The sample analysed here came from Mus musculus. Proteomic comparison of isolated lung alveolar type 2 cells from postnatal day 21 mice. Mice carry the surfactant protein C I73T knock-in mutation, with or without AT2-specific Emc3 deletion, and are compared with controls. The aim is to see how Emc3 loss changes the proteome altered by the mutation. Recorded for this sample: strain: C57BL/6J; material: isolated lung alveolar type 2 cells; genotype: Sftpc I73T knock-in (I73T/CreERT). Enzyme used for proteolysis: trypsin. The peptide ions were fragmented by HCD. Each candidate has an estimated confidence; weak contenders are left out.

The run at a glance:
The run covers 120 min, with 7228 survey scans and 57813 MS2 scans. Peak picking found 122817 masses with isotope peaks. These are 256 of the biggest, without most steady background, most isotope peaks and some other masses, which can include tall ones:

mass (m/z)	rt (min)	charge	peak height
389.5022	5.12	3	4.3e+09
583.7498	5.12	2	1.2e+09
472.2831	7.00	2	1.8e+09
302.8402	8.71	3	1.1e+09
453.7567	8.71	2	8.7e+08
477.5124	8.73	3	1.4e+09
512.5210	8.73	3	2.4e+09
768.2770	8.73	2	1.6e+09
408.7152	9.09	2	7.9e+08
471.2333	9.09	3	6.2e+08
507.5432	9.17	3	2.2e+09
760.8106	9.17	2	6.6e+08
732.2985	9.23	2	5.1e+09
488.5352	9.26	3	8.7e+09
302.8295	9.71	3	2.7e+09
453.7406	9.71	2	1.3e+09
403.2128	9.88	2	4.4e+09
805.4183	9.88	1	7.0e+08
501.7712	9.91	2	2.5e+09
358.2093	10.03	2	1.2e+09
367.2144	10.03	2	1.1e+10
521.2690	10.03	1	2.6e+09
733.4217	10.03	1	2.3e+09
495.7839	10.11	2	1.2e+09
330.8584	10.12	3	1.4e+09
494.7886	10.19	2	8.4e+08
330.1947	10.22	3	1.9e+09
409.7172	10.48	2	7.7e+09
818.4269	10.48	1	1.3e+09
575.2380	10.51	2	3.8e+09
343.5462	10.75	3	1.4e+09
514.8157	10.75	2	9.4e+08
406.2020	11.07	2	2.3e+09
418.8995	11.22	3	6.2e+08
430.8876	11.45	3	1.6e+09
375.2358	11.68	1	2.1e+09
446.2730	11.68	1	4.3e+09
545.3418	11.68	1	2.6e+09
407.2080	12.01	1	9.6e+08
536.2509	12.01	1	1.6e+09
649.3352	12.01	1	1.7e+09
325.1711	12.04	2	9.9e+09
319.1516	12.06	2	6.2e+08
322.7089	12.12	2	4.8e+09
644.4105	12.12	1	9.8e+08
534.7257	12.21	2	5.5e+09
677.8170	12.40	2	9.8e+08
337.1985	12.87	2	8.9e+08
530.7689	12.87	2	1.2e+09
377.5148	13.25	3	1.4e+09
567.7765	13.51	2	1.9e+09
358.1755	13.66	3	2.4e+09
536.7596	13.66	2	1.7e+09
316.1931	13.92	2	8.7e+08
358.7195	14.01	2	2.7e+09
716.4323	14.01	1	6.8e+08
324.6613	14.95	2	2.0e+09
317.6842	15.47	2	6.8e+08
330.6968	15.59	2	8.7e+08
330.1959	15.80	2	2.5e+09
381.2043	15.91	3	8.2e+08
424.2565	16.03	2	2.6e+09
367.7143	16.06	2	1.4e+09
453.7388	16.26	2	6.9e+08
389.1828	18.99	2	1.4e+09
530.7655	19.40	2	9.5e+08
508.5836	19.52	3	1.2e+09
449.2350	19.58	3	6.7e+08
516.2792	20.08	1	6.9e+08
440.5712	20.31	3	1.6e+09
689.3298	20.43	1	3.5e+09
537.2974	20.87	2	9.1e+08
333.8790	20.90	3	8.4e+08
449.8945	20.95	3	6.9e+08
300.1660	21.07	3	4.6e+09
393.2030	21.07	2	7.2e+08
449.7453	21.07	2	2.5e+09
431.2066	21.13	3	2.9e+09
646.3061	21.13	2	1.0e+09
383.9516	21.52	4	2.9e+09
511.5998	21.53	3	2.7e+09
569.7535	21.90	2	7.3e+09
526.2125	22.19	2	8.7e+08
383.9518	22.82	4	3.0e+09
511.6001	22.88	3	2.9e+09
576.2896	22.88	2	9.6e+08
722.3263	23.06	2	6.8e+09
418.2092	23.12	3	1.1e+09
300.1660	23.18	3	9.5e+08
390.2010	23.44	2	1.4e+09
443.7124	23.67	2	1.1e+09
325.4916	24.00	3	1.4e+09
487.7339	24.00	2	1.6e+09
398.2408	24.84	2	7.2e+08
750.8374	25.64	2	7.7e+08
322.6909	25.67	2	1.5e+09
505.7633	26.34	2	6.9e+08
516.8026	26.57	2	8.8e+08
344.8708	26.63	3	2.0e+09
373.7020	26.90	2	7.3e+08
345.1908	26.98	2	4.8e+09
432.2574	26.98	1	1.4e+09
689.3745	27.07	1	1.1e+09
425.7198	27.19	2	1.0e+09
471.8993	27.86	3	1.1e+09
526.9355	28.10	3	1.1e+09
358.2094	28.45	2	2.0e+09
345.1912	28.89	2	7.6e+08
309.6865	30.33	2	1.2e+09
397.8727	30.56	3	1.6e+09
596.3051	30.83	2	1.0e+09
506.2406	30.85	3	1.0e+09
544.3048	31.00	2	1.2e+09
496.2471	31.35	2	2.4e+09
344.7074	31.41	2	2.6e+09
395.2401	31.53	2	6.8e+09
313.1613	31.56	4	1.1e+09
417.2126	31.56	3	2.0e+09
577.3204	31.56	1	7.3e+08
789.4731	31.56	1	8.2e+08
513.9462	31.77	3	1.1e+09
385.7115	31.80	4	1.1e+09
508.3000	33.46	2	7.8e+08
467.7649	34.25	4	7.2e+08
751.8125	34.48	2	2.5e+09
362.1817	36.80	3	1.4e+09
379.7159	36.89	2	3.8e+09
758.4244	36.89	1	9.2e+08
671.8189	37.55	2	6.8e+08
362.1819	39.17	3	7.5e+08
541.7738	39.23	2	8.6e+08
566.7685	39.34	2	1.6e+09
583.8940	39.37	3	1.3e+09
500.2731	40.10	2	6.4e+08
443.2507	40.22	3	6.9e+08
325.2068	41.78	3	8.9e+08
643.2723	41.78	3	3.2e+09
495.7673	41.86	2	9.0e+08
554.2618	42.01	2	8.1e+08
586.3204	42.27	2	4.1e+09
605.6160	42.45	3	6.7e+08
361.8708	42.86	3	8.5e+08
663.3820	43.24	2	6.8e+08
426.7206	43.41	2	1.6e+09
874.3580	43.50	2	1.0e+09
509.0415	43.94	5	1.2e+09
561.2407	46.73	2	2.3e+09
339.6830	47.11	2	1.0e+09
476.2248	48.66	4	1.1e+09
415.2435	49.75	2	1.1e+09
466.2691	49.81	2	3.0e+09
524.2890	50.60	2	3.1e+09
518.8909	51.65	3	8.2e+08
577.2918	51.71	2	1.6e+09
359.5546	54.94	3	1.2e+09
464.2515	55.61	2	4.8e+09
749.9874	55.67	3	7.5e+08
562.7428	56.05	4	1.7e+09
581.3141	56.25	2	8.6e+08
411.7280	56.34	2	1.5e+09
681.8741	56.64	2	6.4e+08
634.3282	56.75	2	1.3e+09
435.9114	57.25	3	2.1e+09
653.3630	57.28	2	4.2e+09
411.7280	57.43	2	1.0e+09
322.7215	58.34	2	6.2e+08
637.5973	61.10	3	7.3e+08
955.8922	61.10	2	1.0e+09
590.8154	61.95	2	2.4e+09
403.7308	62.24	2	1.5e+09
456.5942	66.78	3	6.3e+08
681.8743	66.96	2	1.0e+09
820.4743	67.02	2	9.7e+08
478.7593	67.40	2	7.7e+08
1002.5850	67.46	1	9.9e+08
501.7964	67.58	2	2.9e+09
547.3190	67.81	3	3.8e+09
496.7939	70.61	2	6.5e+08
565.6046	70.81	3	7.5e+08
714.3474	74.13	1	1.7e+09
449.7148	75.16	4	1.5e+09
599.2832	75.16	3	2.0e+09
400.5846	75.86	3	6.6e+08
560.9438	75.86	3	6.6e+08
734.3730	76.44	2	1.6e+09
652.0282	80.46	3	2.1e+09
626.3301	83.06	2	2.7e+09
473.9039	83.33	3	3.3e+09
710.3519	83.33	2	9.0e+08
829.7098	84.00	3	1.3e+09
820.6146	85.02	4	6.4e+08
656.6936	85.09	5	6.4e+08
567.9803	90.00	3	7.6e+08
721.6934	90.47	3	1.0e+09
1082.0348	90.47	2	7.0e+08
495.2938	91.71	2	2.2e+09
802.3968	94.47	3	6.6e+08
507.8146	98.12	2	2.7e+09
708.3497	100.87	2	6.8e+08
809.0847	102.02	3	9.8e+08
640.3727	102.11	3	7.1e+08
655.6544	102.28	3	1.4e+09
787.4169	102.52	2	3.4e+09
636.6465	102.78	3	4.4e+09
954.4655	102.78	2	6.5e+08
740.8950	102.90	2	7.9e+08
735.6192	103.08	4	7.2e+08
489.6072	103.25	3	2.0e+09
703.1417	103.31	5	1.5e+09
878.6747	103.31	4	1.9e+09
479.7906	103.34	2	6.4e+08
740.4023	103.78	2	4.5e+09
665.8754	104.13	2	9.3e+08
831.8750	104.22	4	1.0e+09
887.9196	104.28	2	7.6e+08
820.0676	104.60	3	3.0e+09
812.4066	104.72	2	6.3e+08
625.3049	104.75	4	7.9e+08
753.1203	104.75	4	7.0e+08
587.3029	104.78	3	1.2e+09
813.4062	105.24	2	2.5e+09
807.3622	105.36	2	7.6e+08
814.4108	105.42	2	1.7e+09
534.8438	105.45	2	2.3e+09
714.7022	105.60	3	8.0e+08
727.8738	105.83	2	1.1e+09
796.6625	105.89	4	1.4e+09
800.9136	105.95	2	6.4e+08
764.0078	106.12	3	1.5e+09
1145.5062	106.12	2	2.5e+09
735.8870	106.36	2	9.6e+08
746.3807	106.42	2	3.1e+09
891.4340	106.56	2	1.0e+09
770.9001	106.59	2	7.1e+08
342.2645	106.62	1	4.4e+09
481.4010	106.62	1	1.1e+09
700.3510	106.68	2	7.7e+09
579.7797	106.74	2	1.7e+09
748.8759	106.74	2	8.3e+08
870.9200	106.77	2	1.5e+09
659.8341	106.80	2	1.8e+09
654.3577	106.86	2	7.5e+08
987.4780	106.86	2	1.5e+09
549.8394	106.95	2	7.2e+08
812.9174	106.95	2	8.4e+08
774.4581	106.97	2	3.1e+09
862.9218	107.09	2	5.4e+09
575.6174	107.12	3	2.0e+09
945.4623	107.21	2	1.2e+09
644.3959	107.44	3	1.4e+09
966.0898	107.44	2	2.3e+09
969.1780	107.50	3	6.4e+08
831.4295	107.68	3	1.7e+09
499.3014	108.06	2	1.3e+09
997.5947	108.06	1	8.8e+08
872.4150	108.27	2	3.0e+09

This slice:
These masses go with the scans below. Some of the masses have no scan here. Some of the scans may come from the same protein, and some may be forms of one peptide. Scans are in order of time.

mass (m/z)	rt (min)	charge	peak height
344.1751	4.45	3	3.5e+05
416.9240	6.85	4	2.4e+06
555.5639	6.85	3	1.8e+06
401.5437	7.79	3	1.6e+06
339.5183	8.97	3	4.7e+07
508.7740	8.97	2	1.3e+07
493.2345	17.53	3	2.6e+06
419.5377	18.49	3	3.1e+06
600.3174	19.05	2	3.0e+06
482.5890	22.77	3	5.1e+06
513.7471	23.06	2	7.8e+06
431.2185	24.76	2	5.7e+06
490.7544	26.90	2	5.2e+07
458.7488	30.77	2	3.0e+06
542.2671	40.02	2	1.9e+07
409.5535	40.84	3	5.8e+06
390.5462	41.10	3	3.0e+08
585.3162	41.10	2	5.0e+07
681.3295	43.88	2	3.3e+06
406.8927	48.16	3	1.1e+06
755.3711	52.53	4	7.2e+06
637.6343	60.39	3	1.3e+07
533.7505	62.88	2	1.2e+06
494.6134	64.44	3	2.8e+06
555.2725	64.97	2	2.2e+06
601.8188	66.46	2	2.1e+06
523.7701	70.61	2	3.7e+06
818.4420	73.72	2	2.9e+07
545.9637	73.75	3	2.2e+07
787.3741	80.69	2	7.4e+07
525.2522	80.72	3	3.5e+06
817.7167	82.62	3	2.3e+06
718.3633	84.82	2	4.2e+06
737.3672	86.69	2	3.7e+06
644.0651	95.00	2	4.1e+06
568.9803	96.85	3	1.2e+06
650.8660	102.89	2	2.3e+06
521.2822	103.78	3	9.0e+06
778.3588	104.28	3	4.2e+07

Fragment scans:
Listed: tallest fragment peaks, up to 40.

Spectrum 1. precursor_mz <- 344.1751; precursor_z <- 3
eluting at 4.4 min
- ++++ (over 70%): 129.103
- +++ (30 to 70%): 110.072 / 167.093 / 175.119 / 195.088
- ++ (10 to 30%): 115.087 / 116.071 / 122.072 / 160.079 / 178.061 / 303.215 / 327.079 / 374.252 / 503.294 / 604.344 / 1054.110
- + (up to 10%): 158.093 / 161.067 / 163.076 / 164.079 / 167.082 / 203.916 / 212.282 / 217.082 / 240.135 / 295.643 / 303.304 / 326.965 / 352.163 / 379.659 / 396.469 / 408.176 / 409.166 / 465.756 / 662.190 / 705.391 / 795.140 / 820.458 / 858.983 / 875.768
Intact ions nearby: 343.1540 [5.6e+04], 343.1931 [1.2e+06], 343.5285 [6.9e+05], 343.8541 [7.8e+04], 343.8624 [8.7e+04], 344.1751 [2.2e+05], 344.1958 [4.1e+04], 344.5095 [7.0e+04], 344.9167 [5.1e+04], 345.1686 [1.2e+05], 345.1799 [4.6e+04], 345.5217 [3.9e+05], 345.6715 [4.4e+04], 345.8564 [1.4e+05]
Top hit: GHMTTEAKR (secure, 99%)
Protein: Cell division cycle 5-like protein (Cdc5l, Q6A068)
Peak identities:
y(1)	175.119
immonium H	110.072
b(2)	195.088
a(2)	167.093
y(3)	374.252
y(5)	604.344
y(2)	303.215
y(4)	503.294
y(6)	705.391
y(1)-NH3	158.093
b(4)-H2O	409.166

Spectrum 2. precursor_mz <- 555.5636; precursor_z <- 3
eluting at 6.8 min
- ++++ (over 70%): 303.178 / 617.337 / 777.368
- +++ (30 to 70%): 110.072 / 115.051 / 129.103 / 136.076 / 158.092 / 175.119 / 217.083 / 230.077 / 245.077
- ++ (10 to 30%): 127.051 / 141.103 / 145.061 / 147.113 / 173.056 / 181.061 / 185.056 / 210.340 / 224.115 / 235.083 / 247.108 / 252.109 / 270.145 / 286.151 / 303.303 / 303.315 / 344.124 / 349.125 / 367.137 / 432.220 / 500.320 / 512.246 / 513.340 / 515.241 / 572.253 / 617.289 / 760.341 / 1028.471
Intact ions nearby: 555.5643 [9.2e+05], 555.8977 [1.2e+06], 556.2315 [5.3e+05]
Top hit: GGDEYDNHC[Carbamidomethyl]GKEQR (secure, 99%)
Protein: Cation-dependent mannose-6-phosphate receptor (M6pr, P24668)
Peak identities:
y(6)	777.368
y(2)	303.178
y(5)	617.337
immonium H	110.072
y(1)	175.119
b(3)	230.077
int DE	245.077
b(2)	115.051
immonium Y	136.076
int DE-CO	217.083
y(1)-NH3	158.092
y(3)	432.220
int NH	252.109
int GD	173.056
int GD-CO	145.061
y(2)-NH3	286.151
y(9)++	572.253
y(8)	1028.471
y(6)-NH3	760.341
int DNH	367.137
int NH-CO	224.115

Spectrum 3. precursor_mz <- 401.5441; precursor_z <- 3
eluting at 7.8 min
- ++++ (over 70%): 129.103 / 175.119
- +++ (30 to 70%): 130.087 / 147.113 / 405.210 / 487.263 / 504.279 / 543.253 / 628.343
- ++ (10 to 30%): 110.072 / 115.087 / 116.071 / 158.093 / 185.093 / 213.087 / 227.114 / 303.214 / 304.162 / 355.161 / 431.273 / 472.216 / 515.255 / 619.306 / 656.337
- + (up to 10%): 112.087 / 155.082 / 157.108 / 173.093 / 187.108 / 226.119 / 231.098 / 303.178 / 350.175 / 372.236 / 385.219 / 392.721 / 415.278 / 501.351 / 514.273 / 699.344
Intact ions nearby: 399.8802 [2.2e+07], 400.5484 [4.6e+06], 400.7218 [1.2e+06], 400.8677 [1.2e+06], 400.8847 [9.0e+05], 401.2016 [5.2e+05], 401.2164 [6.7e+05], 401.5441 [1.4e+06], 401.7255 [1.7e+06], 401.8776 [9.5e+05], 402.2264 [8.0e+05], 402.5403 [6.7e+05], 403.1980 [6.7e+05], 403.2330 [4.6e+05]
Top hit: SRKDPDVTER (secure, 99%)
Protein: Supervillin (Svil, Q8K4L3)
Peak identities:
y(1)	175.119
y(3)	405.210
y(4)	504.279
b(4)	487.263
y(5)	619.306
y(1)-NH3	158.093
y(2)	304.162
b(2)-NH3	227.114
immonium R-NH3	112.087
b(6)++	350.175
b(6)	699.344
y(1)-H2O	157.108
b(3)	372.236

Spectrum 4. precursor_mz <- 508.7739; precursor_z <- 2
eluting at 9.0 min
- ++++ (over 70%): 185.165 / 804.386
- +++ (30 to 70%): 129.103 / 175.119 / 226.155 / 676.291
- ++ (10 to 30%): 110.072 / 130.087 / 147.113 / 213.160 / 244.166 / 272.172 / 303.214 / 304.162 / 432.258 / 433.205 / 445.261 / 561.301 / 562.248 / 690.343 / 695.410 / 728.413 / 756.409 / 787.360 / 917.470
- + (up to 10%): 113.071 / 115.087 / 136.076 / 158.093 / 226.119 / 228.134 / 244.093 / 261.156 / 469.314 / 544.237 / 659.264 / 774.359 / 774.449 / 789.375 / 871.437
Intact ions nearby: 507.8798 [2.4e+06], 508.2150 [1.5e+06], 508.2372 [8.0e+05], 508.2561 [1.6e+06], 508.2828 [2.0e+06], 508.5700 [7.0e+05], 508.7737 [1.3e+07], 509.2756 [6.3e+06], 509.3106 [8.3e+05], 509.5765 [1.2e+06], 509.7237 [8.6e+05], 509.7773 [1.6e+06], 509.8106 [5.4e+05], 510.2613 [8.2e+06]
Top hit: VLNEEERK (secure, 99%)
Protein: Catalase (Cat, P24270)
Peak identities:
y(6)	804.386
a(2)	185.165
y(1)-H2O	129.103
y(6)-NH3	787.360
y(7)	917.470
y(5)	690.343
y(4)	561.301
y(1)	147.113
b(2)	213.160
y(3)	432.258
y(1)-NH3	130.087
y(2)	303.214
int NE	244.093
int EEER	544.237
int LN	228.134

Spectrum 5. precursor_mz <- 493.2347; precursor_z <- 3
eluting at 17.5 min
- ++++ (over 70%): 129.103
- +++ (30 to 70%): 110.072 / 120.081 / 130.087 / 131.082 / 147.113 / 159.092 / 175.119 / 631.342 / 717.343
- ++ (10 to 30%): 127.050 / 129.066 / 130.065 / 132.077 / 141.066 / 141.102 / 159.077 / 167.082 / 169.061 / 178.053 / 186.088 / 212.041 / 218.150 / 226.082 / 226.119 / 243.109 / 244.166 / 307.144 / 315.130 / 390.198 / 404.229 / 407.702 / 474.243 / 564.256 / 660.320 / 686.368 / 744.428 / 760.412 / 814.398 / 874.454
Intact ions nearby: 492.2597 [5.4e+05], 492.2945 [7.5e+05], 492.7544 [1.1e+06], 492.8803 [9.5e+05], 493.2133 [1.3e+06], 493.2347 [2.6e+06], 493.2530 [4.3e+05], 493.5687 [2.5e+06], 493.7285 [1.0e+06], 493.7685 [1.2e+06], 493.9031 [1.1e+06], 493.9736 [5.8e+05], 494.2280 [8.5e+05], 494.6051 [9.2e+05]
Top hit: ASGQEMNGK[Carbamidomethyl]NWAK (favoured, 70%)
Protein: Tubulin polymerization-promoting protein family member 3 (Tppp3, Q9CRB6), if the peptide is right
Peak identities:
y(1)-H2O	129.103
y(1)	147.113
y(1)-NH3	130.087
immonium W	159.092
a(2)	131.082
y(7)	874.454
b(2)	159.077
y(6)	760.412
y(2)	218.150
y(3)	404.229
b(2)-H2O	141.066
y(5)-NH3	686.368
int GQE	315.130

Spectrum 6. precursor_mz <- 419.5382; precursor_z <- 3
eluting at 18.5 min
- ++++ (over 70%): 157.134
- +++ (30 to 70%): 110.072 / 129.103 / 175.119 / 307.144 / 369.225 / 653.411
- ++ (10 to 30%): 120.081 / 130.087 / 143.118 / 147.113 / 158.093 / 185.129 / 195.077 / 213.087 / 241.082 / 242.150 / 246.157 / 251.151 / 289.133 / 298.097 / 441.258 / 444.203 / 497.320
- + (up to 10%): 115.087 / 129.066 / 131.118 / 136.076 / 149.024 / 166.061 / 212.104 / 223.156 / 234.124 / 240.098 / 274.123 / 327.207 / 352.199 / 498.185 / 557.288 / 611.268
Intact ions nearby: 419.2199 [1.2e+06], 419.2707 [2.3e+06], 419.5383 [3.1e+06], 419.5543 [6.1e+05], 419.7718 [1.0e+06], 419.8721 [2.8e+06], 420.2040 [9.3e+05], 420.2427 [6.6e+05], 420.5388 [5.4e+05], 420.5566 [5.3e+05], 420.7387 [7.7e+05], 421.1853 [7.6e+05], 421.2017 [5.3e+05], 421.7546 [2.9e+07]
Top hit: ALQEEELHC[Carbamidomethyl]K (secure, 99%)
Protein: Centrosomal protein of 128 kDa (Cep128, Q8BI22)
Peak identities:
a(2)	157.134
y(1)-H2O	129.103
immonium H	110.072
y(2)	307.144
y(1)-NH3	130.087
y(1)	147.113
y(3)	444.203
b(2)	185.129
y(2)-H2O	289.133
y(4)	557.288

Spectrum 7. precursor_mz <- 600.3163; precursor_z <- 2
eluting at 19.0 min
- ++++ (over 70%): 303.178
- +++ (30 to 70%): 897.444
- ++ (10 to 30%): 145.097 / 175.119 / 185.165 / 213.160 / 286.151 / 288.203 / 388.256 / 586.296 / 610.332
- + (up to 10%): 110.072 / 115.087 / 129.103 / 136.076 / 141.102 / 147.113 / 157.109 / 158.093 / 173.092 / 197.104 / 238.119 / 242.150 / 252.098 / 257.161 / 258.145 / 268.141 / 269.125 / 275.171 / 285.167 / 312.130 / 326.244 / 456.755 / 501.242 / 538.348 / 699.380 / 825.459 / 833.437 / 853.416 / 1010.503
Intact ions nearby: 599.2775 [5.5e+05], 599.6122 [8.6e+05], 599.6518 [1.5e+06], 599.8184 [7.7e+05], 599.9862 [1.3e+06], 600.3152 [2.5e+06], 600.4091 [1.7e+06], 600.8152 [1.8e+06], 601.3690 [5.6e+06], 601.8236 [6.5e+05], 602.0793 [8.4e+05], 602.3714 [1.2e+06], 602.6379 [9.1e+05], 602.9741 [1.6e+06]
Top hit: TADGRLPADQR (probable, 90%)
Protein: Mitochondrial 2-oxoglutarate/malate carrier protein (Slc25a11, Q9CR62)
Peak identities:
y(2)	303.178
b(9)	897.444
y(1)	175.119
y(5)	586.296
y(2)-NH3	286.151
a(2)	145.097
b(5)	501.242
y(8)++	456.755
y(2)-H2O	285.167
y(1)-NH3	158.093
y(6)	699.380
b(2)	173.092
y(1)-H2O	157.109
y(9)-NH3	1010.503

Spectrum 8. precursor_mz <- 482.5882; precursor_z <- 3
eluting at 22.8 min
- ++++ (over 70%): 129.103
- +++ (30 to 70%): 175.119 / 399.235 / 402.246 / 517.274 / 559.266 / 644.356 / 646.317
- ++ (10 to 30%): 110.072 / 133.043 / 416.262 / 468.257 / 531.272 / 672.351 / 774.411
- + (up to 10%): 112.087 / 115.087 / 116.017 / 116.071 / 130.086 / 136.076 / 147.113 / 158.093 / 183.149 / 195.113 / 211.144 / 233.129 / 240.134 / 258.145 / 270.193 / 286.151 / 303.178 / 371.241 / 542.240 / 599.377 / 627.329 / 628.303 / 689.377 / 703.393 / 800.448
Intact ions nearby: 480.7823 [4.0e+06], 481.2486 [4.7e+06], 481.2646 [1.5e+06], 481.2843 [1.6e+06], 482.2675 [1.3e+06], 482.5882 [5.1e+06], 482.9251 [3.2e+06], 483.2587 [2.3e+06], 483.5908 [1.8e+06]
Top hit: RLEC[Carbamidomethyl]LKEDVQR (probable, 90%)
Protein: Cell division cycle 5-like protein (Cdc5l, Q6A068)
Peak identities:
y(5)	646.317
a(5)	644.356
y(3)	402.246
b(4)	559.266
y(1)	175.119
b(3)	399.235
y(4)	517.274
b(5)	672.351
y(6)	774.411
a(4)	531.272
immonium C(cam)	133.043
y(2)-NH3	286.151
y(1)-NH3	158.093
int KE-H2O	240.134
int KE	258.145
y(2)	303.178
y(5)-H2O	628.303
b(2)	270.193
a(3)	371.241
b(4)-NH3	542.240
immonium R-NH3	112.087
b(6)	800.448

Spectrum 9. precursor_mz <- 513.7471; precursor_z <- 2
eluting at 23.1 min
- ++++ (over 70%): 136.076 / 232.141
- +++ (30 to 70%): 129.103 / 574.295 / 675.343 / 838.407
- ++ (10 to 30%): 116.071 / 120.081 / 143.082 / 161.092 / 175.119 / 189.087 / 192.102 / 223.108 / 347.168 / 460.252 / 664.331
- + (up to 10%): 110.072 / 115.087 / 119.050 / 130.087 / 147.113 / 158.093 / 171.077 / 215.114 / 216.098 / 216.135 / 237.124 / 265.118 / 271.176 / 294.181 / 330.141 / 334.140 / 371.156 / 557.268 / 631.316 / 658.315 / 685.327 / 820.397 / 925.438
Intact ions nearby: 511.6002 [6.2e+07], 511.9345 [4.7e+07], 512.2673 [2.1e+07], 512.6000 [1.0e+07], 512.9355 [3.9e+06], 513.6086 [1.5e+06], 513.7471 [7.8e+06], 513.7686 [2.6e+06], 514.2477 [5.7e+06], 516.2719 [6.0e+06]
Top hit: TSYTNLDGR (secure, 99%)
Protein: 5-hydroxyisourate hydrolase (Urah, Q9CRB3)
Peak identities:
immonium Y	136.076
y(2)	232.141
y(6)	675.343
y(7)	838.407
y(5)	574.295
a(2)	161.092
y(1)	175.119
y(3)	347.168
b(2)	189.087
y(4)	460.252
y(8)	925.438
int TN	216.098
b(3)-H2O	334.140
y(1)-NH3	158.093
y(5)-NH3	557.268
int YT-CO	237.124
b(2)-H2O	171.077
y(2)-NH3	215.114
int YT	265.118
y(3)-NH3	330.141
y(7)-H2O	820.397
y(6)-NH3	658.315

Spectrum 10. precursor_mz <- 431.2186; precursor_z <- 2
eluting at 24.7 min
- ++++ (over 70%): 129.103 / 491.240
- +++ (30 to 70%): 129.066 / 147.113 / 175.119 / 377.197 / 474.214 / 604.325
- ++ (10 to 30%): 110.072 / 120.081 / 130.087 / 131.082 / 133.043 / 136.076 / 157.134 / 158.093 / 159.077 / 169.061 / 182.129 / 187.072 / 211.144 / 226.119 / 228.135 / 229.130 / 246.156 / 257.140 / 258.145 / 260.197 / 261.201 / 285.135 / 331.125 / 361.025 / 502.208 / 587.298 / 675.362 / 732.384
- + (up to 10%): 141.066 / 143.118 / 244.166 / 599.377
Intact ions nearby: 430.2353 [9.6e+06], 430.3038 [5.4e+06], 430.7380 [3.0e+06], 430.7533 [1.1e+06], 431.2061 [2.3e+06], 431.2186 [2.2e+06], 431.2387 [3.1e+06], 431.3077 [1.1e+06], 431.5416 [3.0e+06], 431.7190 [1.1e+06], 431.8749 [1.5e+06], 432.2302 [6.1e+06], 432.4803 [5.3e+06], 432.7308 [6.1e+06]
Top hit: EGALNMAR (secure, 99%)
Protein: MYG1 exonuclease (Myg1, Q9JK81)
Peak identities:
y(4)	491.240
y(1)	175.119
y(3)	377.197
y(5)	604.325
y(4)-NH3	474.214
int GA	129.066
y(2)	246.156
b(2)-H2O	169.061
y(2)-NH3	229.130
y(1)-NH3	158.093
b(2)	187.072
y(6)	675.362
a(2)	159.077
int LN	228.135
y(7)	732.384
y(5)-NH3	587.298

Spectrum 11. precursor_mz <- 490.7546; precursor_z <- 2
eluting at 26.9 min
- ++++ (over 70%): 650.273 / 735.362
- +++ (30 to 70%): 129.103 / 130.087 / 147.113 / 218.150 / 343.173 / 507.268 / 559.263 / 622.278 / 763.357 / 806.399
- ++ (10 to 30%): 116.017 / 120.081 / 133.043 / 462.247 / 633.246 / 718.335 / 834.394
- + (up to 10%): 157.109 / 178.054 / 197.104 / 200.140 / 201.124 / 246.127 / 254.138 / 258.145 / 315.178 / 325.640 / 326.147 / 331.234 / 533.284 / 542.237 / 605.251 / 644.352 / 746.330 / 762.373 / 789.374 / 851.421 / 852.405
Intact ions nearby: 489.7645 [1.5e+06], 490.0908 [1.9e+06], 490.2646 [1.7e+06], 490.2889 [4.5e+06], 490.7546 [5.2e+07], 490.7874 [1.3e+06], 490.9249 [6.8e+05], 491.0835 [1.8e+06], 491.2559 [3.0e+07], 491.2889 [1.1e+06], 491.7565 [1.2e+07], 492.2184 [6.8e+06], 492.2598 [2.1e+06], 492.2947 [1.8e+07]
Top hit: RGEFC[Carbamidomethyl]IAK (secure, 99%)
Protein: Staphylococcal nuclease domain-containing protein 1 (Snd1, Q78PY7)
Peak identities:
b(5)	650.273
a(6)	735.362
y(1)-H2O	129.103
y(1)-NH3	130.087
a(7)	806.399
y(1)	147.113
a(5)	622.278
y(2)	218.150
b(6)	763.357
b(3)	343.173
immonium C(cam)	133.043
b(7)	834.394
immonium F	120.081
b(5)-NH3	633.246
y(2)-H2O	200.140
b(5)++	325.640
y(3)	331.234
y(2)-NH3	201.124
a(3)	315.178
b(3)-NH3	326.147
b(2)-NH3	197.104
b(6)-NH3	746.330

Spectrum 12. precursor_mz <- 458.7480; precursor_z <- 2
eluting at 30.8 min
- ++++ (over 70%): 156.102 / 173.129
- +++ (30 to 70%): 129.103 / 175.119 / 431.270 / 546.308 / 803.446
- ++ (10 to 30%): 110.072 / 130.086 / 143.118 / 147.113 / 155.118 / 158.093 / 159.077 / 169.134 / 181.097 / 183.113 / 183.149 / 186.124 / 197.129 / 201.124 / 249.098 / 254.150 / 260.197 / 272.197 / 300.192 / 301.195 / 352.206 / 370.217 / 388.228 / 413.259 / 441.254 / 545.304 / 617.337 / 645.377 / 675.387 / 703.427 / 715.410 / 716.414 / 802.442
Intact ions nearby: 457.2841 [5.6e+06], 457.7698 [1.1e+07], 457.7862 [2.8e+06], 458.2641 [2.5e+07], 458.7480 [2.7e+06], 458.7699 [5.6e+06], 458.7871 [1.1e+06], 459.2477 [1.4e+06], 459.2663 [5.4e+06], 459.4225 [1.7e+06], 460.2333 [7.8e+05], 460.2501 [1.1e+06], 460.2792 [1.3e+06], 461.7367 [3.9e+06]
Top hit: DALNTLNR (probable, 90%)
Protein: Dynein axonemal heavy chain 11 (Dnah11, E9Q7N9)
Peak identities:
y(1)	175.119
a(2)	159.077
y(5)	617.337
y(1)-NH3	158.093

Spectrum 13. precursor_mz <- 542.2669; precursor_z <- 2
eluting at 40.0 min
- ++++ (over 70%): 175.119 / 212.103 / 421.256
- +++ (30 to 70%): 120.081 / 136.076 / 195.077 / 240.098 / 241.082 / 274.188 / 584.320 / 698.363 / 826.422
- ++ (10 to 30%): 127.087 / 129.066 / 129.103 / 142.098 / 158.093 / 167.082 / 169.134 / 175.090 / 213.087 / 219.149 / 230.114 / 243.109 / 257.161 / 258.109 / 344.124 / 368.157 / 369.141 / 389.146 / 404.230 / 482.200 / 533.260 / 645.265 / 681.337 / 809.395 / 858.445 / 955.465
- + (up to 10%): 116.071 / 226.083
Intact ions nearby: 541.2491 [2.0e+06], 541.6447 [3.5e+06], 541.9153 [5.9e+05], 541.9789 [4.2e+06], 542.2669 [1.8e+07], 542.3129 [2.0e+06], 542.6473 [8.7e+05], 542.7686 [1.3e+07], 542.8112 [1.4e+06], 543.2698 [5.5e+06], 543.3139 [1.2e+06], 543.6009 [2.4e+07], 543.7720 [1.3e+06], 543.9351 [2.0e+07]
Top hit: QEQNYFVR (secure, 99%)
Protein: Perilipin-3 (Plin3, Q9DBG5)
Peak identities:
y(1)	175.119
y(3)	421.256
y(6)	826.422
y(2)	274.188
b(2)-H2O	240.098
y(4)	584.320
y(5)	698.363
b(2)-NH3	241.082
immonium Y	136.076
immonium F	120.081
y(6)-NH3	809.395
parent-H2O++	533.260
y(2)-NH3	257.161
y(7)	955.465
b(3)-NH3	369.141
y(1)-NH3	158.093
y(5)-NH3	681.337
a(2)	230.114
y(3)-NH3	404.230
b(4)-H2O	482.200
b(3)-H2O	368.157
int QN	243.109
b(5)-H2O	645.265
b(2)	258.109

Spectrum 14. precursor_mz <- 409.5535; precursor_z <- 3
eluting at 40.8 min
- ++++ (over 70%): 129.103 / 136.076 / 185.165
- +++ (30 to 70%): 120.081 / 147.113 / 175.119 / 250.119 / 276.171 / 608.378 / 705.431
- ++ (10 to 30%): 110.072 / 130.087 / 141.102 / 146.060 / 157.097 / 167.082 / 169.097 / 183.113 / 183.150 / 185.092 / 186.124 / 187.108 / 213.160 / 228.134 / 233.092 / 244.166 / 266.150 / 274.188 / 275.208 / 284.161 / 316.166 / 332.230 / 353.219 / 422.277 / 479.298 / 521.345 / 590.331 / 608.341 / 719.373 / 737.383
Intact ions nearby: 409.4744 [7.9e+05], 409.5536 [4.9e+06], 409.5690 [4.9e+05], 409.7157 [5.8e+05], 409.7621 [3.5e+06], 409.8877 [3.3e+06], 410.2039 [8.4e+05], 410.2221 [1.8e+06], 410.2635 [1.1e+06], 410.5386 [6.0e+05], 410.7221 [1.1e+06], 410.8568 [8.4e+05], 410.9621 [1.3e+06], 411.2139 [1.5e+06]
Top hit: VINYEEFK[Carbamidomethyl]K (favoured, 65%); or VINYEE[Carbamidomethyl]FKK (outside chance, 10%)
Positional isomers that this scan does not fully resolve.
Protein: Tubulin polymerization-promoting protein family member 3 (Tppp3, Q9CRB6), if the peptide is right
Peak identities, taking the likeliest candidate:
y(1)-H2O	129.103
immonium Y	136.076
a(2)	185.165
immonium F	120.081
y(1)	147.113
y(1)-NH3	130.087
y(5)	737.383
y(2)	332.230
y(4)	608.341
y(3)	479.298
y(5)-H2O	719.373
y(4)-H2O	590.331
b(2)	213.160

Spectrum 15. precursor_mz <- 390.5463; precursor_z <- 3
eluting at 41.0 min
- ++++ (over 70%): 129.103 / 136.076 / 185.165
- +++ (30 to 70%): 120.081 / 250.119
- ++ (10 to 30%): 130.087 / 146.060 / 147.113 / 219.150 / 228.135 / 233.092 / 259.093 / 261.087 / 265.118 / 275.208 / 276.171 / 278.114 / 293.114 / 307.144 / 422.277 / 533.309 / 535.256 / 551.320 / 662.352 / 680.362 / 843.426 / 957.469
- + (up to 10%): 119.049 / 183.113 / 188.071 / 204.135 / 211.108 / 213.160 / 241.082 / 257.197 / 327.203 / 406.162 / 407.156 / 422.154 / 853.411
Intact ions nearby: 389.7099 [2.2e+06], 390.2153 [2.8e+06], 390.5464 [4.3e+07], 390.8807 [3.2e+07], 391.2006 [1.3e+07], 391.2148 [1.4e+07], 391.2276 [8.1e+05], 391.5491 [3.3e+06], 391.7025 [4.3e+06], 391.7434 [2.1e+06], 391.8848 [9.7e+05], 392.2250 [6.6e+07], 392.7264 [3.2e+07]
Top hit: VINYEEFKK (secure, 99%)
Protein: Tubulin polymerization-promoting protein family member 3 (Tppp3, Q9CRB6)
Peak identities:
y(1)-H2O	129.103
immonium Y	136.076
a(2)	185.165
immonium F	120.081
int NY-CO	250.119
int FK	276.171
y(1)	147.113
y(5)	680.362
y(3)	422.277
y(6)	843.426
y(1)-NH3	130.087
y(2)	275.208
y(4)	551.320
y(5)-H2O	662.352
int YE	293.114
int IN	228.135
y(4)-H2O	533.309
int YE-CO	265.118
int EE	259.093
int NY	278.114
y(7)	957.469
int YEE	422.154
b(2)	213.160
y(2)-H2O	257.197
int NYE	407.156
b(3)	327.203
int EE-H2O	241.082
int EEF	406.162

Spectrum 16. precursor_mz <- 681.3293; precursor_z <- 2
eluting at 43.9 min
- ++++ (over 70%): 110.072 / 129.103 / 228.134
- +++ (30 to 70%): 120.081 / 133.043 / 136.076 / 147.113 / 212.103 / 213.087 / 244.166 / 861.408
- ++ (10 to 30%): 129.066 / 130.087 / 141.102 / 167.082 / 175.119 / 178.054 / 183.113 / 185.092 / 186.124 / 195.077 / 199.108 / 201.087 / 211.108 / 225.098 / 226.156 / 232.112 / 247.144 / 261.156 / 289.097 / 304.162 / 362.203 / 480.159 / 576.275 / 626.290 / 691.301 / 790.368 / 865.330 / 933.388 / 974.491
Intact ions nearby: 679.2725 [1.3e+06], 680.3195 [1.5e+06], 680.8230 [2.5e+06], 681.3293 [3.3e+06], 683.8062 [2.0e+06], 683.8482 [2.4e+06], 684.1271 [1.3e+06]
Top hit: GAC[Carbamidomethyl]VLAVDENASR (probable, 90%)
Protein: Serine/threonine-protein phosphatase 6 regulatory ankyrin repeat subunit B (Ankrd44, B2RXR6)
Peak identities:
immonium C(cam)	133.043
y(8)	861.408
y(9)	974.491
b(3)	289.097
y(1)	175.119
y(7)	790.368
y(5)	576.275
b(2)	129.066
y(6)	691.301

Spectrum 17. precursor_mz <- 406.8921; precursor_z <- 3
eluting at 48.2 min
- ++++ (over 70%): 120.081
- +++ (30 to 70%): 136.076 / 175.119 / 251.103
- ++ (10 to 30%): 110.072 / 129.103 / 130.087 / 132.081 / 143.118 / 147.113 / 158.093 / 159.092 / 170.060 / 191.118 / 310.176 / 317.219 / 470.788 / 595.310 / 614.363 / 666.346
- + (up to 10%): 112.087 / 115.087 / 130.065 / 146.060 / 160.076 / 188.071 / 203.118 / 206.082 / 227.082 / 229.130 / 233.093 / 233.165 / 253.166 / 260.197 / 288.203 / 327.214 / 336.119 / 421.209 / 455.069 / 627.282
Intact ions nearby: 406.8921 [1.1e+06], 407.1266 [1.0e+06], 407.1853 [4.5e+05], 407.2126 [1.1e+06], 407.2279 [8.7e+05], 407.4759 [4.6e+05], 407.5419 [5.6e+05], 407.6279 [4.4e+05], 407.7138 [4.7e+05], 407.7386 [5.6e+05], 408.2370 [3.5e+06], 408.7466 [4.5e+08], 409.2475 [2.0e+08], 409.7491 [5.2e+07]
Top hit: DYGLRPSAIAR (probable, 90%)
Protein: Transmembrane protein 238 (Tmem238, A9JSM3)
Peak identities:
immonium Y	136.076
a(2)	251.103
y(1)	175.119
y(6)	614.363
y(9)++	470.788
y(1)-NH3	158.093
immonium R-NH3	112.087
b(3)	336.119
int GLR	327.214
y(2)-NH3	229.130

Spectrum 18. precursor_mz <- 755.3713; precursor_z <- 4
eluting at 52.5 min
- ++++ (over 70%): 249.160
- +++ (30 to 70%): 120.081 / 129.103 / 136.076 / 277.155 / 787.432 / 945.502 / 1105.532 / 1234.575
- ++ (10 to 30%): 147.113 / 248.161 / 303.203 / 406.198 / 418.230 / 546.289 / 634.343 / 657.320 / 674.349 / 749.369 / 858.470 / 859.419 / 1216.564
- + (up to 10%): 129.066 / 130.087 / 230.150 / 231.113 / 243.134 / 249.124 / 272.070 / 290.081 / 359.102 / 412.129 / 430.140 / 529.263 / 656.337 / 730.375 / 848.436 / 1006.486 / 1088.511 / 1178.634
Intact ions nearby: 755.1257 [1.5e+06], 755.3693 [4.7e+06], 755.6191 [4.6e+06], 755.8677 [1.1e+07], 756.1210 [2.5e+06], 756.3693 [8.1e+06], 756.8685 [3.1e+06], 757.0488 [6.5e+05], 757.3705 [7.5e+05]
Top hit: TKSENGLEFTSSGSANTETTKVN[Deamidated]GSLETK (probable, 90%)
Protein: Non-selective voltage-gated ion channel VDAC1 (Vdac1, Q60932)
Peak identities:
immonium F	120.081
y(1)-H2O	129.103
y(2)	248.161
y(7)	749.369
y(1)	147.113
b(8)	859.419
y(6)	634.343
b(2)	230.150
y(1)-NH3	130.087
y(8)	848.436
b(7)	730.375
y(11)	1178.634
b(9)	1006.486

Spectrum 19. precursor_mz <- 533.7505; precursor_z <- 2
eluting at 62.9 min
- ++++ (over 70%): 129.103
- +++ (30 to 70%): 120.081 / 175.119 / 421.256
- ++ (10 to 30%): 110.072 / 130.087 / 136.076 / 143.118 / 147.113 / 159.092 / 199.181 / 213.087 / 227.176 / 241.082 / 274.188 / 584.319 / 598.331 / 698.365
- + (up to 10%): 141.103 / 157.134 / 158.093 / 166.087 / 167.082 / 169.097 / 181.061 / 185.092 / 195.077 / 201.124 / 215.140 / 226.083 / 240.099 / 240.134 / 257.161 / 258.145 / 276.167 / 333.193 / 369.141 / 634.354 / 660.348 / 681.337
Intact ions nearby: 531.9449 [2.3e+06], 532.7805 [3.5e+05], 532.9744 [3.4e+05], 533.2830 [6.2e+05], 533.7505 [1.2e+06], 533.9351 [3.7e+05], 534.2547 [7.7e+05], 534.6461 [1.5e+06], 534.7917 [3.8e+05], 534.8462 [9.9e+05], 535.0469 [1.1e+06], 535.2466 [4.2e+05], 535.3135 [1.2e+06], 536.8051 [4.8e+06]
Relative to scan 13, the neutral mass is about 17.03 Da lighter. The peaks in common include that scan's y(1), y(2), y(3), y(4) and y(5). Moved by the same mass: scan 13's b(2) to 241.082.
Top hit: [Gln->pyro-Glu]-QEQNYFVR (probable, 90%)
Protein: Perilipin-3 (Plin3, Q9DBG5)
Peak identities:
y(1)	175.119
immonium F	120.081
y(3)	421.256
immonium Y	136.076
y(2)	274.188
y(5)	698.365
a(2)	213.087
y(4)	584.319
b(2)	241.082
y(1)-NH3	158.093
y(2)-NH3	257.161
b(3)	369.141
y(5)-NH3	681.337

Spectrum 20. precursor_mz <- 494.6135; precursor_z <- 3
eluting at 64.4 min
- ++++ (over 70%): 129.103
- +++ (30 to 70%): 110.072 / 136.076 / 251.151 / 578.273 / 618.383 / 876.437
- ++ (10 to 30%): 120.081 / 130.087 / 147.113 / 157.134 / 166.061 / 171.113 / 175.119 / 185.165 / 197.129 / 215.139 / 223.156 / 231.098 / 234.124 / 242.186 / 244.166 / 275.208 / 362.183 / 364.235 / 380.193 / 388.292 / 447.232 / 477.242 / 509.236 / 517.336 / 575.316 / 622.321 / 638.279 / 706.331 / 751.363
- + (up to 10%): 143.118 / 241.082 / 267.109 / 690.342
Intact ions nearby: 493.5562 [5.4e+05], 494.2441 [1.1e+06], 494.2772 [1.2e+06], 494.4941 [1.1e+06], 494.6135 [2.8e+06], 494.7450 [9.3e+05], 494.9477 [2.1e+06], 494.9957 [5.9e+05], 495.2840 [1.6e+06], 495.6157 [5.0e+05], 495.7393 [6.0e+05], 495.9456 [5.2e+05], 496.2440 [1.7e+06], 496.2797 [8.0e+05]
Top hit: IHLEEEITELKK (secure, 99%)
Protein: Centrosomal protein of 128 kDa (Cep128, Q8BI22)
Peak identities:
y(1)-H2O	129.103
b(2)	251.151
immonium H	110.072
y(5)	618.383
b(6)	751.363
y(1)	147.113
b(3)	364.235
y(2)	275.208
y(3)	388.292
y(1)-NH3	130.087
a(2)	223.156
b(5)	622.321
int HLE-H2O	362.183
y(4)	517.336
int HLEE	509.236
int HLE	380.193

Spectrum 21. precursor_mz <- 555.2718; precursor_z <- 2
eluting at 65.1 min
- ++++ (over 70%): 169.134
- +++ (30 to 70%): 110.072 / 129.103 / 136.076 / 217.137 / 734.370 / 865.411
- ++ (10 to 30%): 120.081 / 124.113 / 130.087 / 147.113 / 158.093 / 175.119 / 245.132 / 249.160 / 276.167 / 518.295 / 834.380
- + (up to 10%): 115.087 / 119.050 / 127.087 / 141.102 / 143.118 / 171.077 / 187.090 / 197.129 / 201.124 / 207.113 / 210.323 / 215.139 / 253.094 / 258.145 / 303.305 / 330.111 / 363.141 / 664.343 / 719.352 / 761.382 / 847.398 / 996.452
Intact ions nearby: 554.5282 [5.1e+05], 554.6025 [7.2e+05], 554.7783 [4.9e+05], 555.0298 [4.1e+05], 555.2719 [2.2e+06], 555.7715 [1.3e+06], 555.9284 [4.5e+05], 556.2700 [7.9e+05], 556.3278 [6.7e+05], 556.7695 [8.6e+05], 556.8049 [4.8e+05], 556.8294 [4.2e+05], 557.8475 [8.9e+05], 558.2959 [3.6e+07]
Top hit: LMMSELETR (secure, 99%)
Protein: Adenylate kinase 4, mitochondrial (Ak4, Q9WUR9)
Peak identities:
y(7)	865.411
a(2)	217.137
y(6)	734.370
y(1)	175.119
y(2)	276.167
y(4)	518.295
b(2)	245.132
b(7)	834.380
y(1)-NH3	158.093
y(8)	996.452
y(7)-H2O	847.398

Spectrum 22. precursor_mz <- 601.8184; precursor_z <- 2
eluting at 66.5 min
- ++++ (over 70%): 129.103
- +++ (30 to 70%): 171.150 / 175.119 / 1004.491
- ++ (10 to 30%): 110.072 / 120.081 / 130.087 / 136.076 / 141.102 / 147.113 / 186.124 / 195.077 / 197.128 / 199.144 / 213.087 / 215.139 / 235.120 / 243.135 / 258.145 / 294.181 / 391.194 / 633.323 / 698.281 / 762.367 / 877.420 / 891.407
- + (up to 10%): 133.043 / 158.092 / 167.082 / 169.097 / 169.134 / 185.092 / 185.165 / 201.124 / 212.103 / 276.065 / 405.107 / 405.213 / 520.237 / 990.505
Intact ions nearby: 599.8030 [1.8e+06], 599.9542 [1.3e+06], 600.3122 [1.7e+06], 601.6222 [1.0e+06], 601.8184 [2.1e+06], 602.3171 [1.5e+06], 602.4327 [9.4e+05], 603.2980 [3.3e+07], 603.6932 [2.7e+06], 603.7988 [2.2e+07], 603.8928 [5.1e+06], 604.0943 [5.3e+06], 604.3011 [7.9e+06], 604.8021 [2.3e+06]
Top hit: VVLEELESER (secure, 99%)
Protein: Pericentrin (Pcnt, P48725)
Peak identities:
a(2)	171.150
y(8)	1004.491
y(1)	175.119
y(6)	762.367
b(2)	199.144
y(7)	891.407
y(5)	633.323
y(3)	391.194
y(4)	520.237
y(1)-NH3	158.092

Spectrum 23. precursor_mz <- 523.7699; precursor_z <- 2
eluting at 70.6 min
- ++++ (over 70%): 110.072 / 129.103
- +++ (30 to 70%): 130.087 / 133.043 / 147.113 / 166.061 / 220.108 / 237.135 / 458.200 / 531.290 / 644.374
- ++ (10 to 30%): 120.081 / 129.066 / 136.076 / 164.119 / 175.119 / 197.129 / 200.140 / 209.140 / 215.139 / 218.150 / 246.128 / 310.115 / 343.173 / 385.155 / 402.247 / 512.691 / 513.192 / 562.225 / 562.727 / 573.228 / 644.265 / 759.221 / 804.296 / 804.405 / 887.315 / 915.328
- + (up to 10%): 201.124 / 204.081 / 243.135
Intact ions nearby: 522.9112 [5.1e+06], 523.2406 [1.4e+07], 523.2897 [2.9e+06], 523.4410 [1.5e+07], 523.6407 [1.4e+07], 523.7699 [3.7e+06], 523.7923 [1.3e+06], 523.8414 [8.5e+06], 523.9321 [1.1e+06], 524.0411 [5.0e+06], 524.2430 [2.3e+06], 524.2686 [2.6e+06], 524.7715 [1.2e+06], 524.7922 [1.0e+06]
Top hit: ELC[Carbamidomethyl]LENLR (secure, 99%)
Protein: Pericentrin (Pcnt, P48725)
Peak identities:
immonium C(cam)	133.043
y(4)	531.290
y(5)	644.374
a(2)	215.139
y(6)	804.405
y(1)	175.119
y(3)	402.247
b(3)-H2O	385.155
b(2)	243.135

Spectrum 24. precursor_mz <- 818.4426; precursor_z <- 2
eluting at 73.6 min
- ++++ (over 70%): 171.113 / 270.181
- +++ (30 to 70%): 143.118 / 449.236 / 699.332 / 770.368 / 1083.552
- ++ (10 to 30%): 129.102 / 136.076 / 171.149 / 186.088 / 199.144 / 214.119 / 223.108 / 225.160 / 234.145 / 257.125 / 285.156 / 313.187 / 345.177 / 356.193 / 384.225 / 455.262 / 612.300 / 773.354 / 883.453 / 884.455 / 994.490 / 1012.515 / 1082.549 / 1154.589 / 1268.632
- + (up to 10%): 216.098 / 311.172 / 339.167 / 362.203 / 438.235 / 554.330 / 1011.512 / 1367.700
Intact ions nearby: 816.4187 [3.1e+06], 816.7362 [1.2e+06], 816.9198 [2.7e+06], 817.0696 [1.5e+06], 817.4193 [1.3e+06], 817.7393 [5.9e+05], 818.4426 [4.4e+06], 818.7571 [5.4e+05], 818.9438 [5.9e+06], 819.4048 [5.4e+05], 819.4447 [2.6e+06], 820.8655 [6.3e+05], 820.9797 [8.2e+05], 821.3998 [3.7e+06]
Top hit: AVVVNAAQLASYSQSK (secure, 99%)
Protein: Mitochondrial 2-oxoglutarate/malate carrier protein (Slc25a11, Q9CR62)
Peak identities:
b(2)	171.113
b(3)	270.181
a(2)	143.118
y(4)	449.236
y(7)	770.368
y(6)	699.332
y(8) 13C	884.455
int VVN	313.187
int VNA	285.156
y(8)	883.453
y(2)	234.145
int VV-CO	171.149
int VNAA	356.193
y(1)-H2O	129.102
int VN	214.119
int NAA	257.125
y(5)	612.300
y(10)	1082.549
int NA	186.088
int VVNA	384.225
int VV	199.144
immonium Y	136.076
y(3)-NH3	345.177
y(9)-NH3	994.490
y(9)	1011.512
int SQ	216.098
b(6)	554.330
y(3)	362.203

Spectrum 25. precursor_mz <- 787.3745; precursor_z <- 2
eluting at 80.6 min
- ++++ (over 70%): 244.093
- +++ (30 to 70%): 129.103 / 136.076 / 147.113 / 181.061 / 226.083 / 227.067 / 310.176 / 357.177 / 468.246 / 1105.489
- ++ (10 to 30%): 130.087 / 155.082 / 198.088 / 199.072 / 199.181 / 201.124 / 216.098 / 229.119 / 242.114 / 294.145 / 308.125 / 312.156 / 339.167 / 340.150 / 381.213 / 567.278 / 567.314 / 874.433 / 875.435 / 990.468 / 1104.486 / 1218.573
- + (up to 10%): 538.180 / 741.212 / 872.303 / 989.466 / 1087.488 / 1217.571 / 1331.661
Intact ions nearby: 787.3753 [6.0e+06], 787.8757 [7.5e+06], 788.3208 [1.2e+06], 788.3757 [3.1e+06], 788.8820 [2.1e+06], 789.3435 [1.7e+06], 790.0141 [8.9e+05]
Top hit: QDILDDSGYVSAYK (secure, 99%)
Protein: Tubulin polymerization-promoting protein family member 3 (Tppp3, Q9CRB6)
Peak identities:
b(2)	244.093
b(2)-H2O	226.083
y(4)	468.246
immonium Y	136.076
b(3)	357.177
y(2)	310.176
y(1)	147.113
b(2)-NH3	227.067
y(1)-H2O	129.103
a(2)	216.098
b(3)-H2O	339.167
y(1)-NH3	130.087
y(3)	381.213
y(5)	567.314
b(3)-NH3	340.150
y(10)	1104.486
y(8)	874.433
int DI-CO	201.124
int SGY	308.125
int DI	229.119
b(5)-H2O	567.278
y(11)	1217.571
y(9)	989.466

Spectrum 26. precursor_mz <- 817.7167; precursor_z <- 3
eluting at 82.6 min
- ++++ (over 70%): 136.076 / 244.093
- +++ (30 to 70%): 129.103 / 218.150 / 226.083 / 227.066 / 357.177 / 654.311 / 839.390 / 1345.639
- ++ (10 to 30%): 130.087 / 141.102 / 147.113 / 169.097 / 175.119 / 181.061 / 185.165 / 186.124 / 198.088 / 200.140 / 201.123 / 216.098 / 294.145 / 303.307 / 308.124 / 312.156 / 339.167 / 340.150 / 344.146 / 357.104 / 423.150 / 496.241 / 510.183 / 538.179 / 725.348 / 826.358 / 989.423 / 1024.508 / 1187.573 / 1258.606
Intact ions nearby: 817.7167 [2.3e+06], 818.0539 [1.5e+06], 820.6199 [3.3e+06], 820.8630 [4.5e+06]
Against scan 25, this peptide measures about 877.39 Da heavier. Shared peaks include scan 25's b(2), b(3) and y(1). Shifted by that mass: that scan's y(2) to 1187.573 (y(10) here), y(3) to 1258.606 (y(11) here), y(4) to 1345.639 (y(12) here).
Top hit: QDILDDSGYVSAYK[Carbamidomethyl]NAGTYDAK (probable, 90%)
Protein: Tubulin polymerization-promoting protein family member 3 (Tppp3, Q9CRB6)
Peak identities:
b(2)	244.093
immonium Y	136.076
y(2)	218.150
y(12)	1345.639
b(2)-H2O	226.083
y(1)-H2O	129.103
b(3)	357.177
y(8)	839.390
b(2)-NH3	227.066
y(6)	654.311
y(1)	147.113
b(3)-NH3	340.150
b(3)-H2O	339.167
y(9)	1024.508
a(2)	216.098
y(1)-NH3	130.087
y(10)	1187.573
y(7)	725.348
b(8)-H2O	826.358
y(11)	1258.606
y(2)-H2O	200.140
int DSGY	423.150
y(4)	496.241
int SGY	308.124
b(9)-H2O	989.423
int LDD	344.146
y(2)-NH3	201.123

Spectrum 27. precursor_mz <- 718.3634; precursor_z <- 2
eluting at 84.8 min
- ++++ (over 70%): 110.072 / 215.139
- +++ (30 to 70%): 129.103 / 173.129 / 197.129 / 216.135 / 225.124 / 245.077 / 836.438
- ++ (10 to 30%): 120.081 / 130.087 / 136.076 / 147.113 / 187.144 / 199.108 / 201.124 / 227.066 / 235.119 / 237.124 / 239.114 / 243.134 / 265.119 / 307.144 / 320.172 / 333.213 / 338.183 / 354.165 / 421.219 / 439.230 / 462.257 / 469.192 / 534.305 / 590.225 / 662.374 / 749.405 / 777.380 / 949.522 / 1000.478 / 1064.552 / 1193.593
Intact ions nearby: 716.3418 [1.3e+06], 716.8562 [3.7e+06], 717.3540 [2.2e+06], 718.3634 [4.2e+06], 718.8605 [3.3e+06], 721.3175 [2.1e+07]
Top hit: ELEDLSSSLESVK (secure, 99%)
Protein: Centrosomal protein of 128 kDa (Cep128, Q8BI22)
Peak identities:
a(2)	215.139
y(1)-H2O	129.103
y(8)	836.438
b(2)-H2O	225.124
b(2)	243.134
y(1)	147.113
y(3)	333.213
y(1)-NH3	130.087
y(7)	749.405
y(11)	1193.593
b(3)-H2O	354.165
y(9)	949.522
y(10)	1064.552
y(4)	462.257
b(4)-H2O	469.192
y(6)	662.374

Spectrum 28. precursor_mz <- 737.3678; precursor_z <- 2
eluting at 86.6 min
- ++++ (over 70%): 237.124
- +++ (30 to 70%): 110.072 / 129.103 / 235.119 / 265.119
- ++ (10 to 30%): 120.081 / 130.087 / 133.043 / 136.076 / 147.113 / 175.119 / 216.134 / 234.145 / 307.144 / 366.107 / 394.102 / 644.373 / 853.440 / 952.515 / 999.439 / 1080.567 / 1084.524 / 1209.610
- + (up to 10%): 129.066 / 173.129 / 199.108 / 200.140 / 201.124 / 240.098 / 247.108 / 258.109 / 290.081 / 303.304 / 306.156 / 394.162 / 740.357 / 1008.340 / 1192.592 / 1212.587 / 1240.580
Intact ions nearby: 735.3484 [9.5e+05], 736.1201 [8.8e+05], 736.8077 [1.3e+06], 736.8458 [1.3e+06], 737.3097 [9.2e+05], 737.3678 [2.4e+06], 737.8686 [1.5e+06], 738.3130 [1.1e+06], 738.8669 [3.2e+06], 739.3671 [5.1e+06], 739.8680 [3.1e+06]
Top hit: unassigned

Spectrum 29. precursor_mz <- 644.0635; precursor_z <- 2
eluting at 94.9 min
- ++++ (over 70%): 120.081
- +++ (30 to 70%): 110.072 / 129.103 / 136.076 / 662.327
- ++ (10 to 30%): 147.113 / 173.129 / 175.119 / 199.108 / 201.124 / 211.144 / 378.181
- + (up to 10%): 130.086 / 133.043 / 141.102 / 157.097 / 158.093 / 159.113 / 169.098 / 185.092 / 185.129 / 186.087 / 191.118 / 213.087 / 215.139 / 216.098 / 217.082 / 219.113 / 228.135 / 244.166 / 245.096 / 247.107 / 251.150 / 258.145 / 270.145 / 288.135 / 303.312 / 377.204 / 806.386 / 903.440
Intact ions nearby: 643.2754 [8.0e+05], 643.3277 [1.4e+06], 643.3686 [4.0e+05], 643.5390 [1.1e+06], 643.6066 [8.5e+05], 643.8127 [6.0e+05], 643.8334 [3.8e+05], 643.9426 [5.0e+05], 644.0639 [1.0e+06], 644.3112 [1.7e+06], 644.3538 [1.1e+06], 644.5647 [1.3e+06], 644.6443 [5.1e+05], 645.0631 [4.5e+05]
Top hit: none found

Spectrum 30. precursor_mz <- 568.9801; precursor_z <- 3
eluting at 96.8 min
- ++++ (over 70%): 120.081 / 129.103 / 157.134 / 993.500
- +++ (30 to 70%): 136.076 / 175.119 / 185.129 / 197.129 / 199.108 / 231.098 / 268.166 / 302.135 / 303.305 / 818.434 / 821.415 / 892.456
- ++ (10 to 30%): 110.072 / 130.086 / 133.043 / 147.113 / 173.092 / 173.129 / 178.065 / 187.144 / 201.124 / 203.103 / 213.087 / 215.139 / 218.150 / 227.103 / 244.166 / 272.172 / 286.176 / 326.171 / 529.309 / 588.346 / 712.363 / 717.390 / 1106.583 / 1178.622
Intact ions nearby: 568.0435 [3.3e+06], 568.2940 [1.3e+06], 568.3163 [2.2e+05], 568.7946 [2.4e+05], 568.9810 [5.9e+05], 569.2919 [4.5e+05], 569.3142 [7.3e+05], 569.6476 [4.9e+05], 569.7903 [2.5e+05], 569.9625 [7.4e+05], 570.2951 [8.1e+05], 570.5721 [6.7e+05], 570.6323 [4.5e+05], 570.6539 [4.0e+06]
Top hit: LAITEAITAYEEKPR (secure, 98%)
Protein: Dynein axonemal heavy chain 11 (Dnah11, E9Q7N9)
Peak identities:
a(2)	157.134
y(8)	993.500
y(1)	175.119
immonium Y	136.076
int TEA	302.135
b(2)	185.129
y(7)	892.456
int AIT-H2O	268.166
y(6)	821.415
y(2)	272.172
int AIT	286.176
y(9)	1106.583
y(4)	529.309

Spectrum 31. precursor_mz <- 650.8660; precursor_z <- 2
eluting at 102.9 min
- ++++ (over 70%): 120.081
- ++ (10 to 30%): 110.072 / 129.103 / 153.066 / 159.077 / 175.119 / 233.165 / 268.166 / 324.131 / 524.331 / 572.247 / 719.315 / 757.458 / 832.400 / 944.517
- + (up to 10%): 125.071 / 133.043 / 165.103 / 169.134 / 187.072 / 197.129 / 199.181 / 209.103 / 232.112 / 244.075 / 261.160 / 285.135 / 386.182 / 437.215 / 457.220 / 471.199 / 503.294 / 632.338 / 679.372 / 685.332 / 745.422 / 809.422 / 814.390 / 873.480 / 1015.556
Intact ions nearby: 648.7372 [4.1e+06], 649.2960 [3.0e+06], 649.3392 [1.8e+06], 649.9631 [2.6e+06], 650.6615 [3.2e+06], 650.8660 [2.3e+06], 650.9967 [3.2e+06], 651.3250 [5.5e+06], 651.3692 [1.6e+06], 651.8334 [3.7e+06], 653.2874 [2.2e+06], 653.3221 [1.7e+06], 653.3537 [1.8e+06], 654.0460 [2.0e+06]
Top hit: ATLAAQIENLTR (secure, 99%)
Protein: Centrosomal protein of 128 kDa (Cep128, Q8BI22)
Peak identities:
y(1)	175.119
y(8)	944.517
b(3)-H2O	268.166
y(9)	1015.556
y(6)	745.422
y(7)	873.480
y(5)	632.338
y(4)	503.294

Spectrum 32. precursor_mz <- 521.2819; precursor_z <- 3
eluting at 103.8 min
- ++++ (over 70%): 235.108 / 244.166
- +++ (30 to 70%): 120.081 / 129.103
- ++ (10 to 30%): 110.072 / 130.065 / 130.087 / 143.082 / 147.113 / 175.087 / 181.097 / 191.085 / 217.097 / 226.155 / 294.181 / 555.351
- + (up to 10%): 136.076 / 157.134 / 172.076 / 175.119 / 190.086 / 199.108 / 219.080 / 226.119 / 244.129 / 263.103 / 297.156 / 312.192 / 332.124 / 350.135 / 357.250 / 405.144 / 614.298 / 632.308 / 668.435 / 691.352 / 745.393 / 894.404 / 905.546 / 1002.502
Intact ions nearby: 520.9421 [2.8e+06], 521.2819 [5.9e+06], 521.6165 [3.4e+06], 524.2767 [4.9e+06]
Top hit: DFSMADKVLPTIPK (secure, 99%)
Protein: Coatomer subunit beta' (Copb2, O55029)
Peak identities:
a(2)	235.108
y(2)	244.166
immonium F	120.081
y(1)-H2O	129.103
y(5)	555.351
y(1)	147.113
y(2)-H2O	226.155
int PT-H2O	181.097
int LPT-H2O	294.181
int SM-CO	191.085
y(1)-NH3	130.087
b(2)	263.103
b(3)-H2O	332.124
int PT	199.108
int SM	219.080
int LPT	312.192
b(8)	894.404
b(3)	350.135
int DK	244.129
y(6)	668.435
int SMAD	405.144
y(3)	357.250

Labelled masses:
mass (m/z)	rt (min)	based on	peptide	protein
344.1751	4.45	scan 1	GHMTTEAKR	Cdc5l
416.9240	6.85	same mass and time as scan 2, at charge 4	GGDEYDNHC[Carbamidomethyl]GKEQR	M6pr
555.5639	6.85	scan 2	GGDEYDNHC[Carbamidomethyl]GKEQR	M6pr
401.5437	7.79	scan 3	SRKDPDVTER	Svil
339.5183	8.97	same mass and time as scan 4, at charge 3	VLNEEERK	Cat
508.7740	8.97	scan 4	VLNEEERK	Cat
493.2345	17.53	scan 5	ASGQEMNGK[Carbamidomethyl]NWAK (uncertain)	Tppp3, if the peptide is right
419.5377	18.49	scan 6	ALQEEELHC[Carbamidomethyl]K	Cep128
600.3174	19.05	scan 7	TADGRLPADQR	Slc25a11
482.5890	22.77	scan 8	RLEC[Carbamidomethyl]LKEDVQR	Cdc5l
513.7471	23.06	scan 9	TSYTNLDGR	Urah
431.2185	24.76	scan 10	EGALNMAR	Myg1
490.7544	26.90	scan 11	RGEFC[Carbamidomethyl]IAK	Snd1
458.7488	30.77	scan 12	DALNTLNR	Dnah11
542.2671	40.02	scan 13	QEQNYFVR	Plin3
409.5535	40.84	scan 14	VINYEEFK[Carbamidomethyl]K (uncertain)	Tppp3, if the peptide is right
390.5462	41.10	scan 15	VINYEEFKK	Tppp3
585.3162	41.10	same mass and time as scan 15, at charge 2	VINYEEFKK	Tppp3
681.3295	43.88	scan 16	GAC[Carbamidomethyl]VLAVDENASR	Ankrd44
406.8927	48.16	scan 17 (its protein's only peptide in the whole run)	DYGLRPSAIAR	Tmem238 (rests on one peptide)
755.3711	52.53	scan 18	TKSENGLEFTSSGSANTETTKVN[Deamidated]GSLETK	Vdac1
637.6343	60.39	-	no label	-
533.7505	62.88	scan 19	[Gln->pyro-Glu]-QEQNYFVR	Plin3
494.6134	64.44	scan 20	IHLEEEITELKK	Cep128
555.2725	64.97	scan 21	LMMSELETR	Ak4
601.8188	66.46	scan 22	VVLEELESER	Pcnt
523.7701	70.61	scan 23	ELC[Carbamidomethyl]LENLR	Pcnt
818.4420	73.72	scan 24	AVVVNAAQLASYSQSK	Slc25a11
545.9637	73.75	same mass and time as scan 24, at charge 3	AVVVNAAQLASYSQSK	Slc25a11
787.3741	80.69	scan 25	QDILDDSGYVSAYK	Tppp3
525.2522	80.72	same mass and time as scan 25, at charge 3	QDILDDSGYVSAYK	Tppp3
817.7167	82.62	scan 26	QDILDDSGYVSAYK[Carbamidomethyl]NAGTYDAK	Tppp3
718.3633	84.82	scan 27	ELEDLSSSLESVK	Cep128
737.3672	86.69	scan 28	no label	-
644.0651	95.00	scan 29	no label	-
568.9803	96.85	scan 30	LAITEAITAYEEKPR	Dnah11
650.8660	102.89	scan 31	ATLAAQIENLTR	Cep128
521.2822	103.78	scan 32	DFSMADKVLPTIPK	Copb2
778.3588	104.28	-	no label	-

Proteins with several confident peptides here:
- Scans 1 and 8: 2 peptides of Cell division cycle 5-like protein (Cdc5l, Q6A068). These scans cover residues 701-709 and 766-776 of its 802 residues.
- Scans 6, 20, 27 and 31: 4 peptides of Centrosomal protein of 128 kDa (Cep128, Q8BI22). These scans cover residues 395-406, 553-562, 609-620 and 695-707 of its 1102 residues.
- Scans 7 and 24: 2 peptides of Mitochondrial 2-oxoglutarate/malate carrier protein (Slc25a11, Q9CR62). These scans cover residues 148-158 and 191-206 of its 314 residues.
- Scans 12 and 30: 2 peptides of Dynein axonemal heavy chain 11 (Dnah11, E9Q7N9). These scans cover residues 1697-1711 and 3164-3171 of its 4488 residues.
- Scans 15, 25 and 26: 3 peptides of Tubulin polymerization-promoting protein family member 3 (Tppp3, Q9CRB6). These scans cover residues 69-77 and 152-173 of its 176 residues. Scans 5 and 14 may belong here too.
- Scans 22 and 23: 2 peptides of Pericentrin (Pcnt, P48725). These scans cover residues 228-235 and 2291-2300 of its 2898 residues.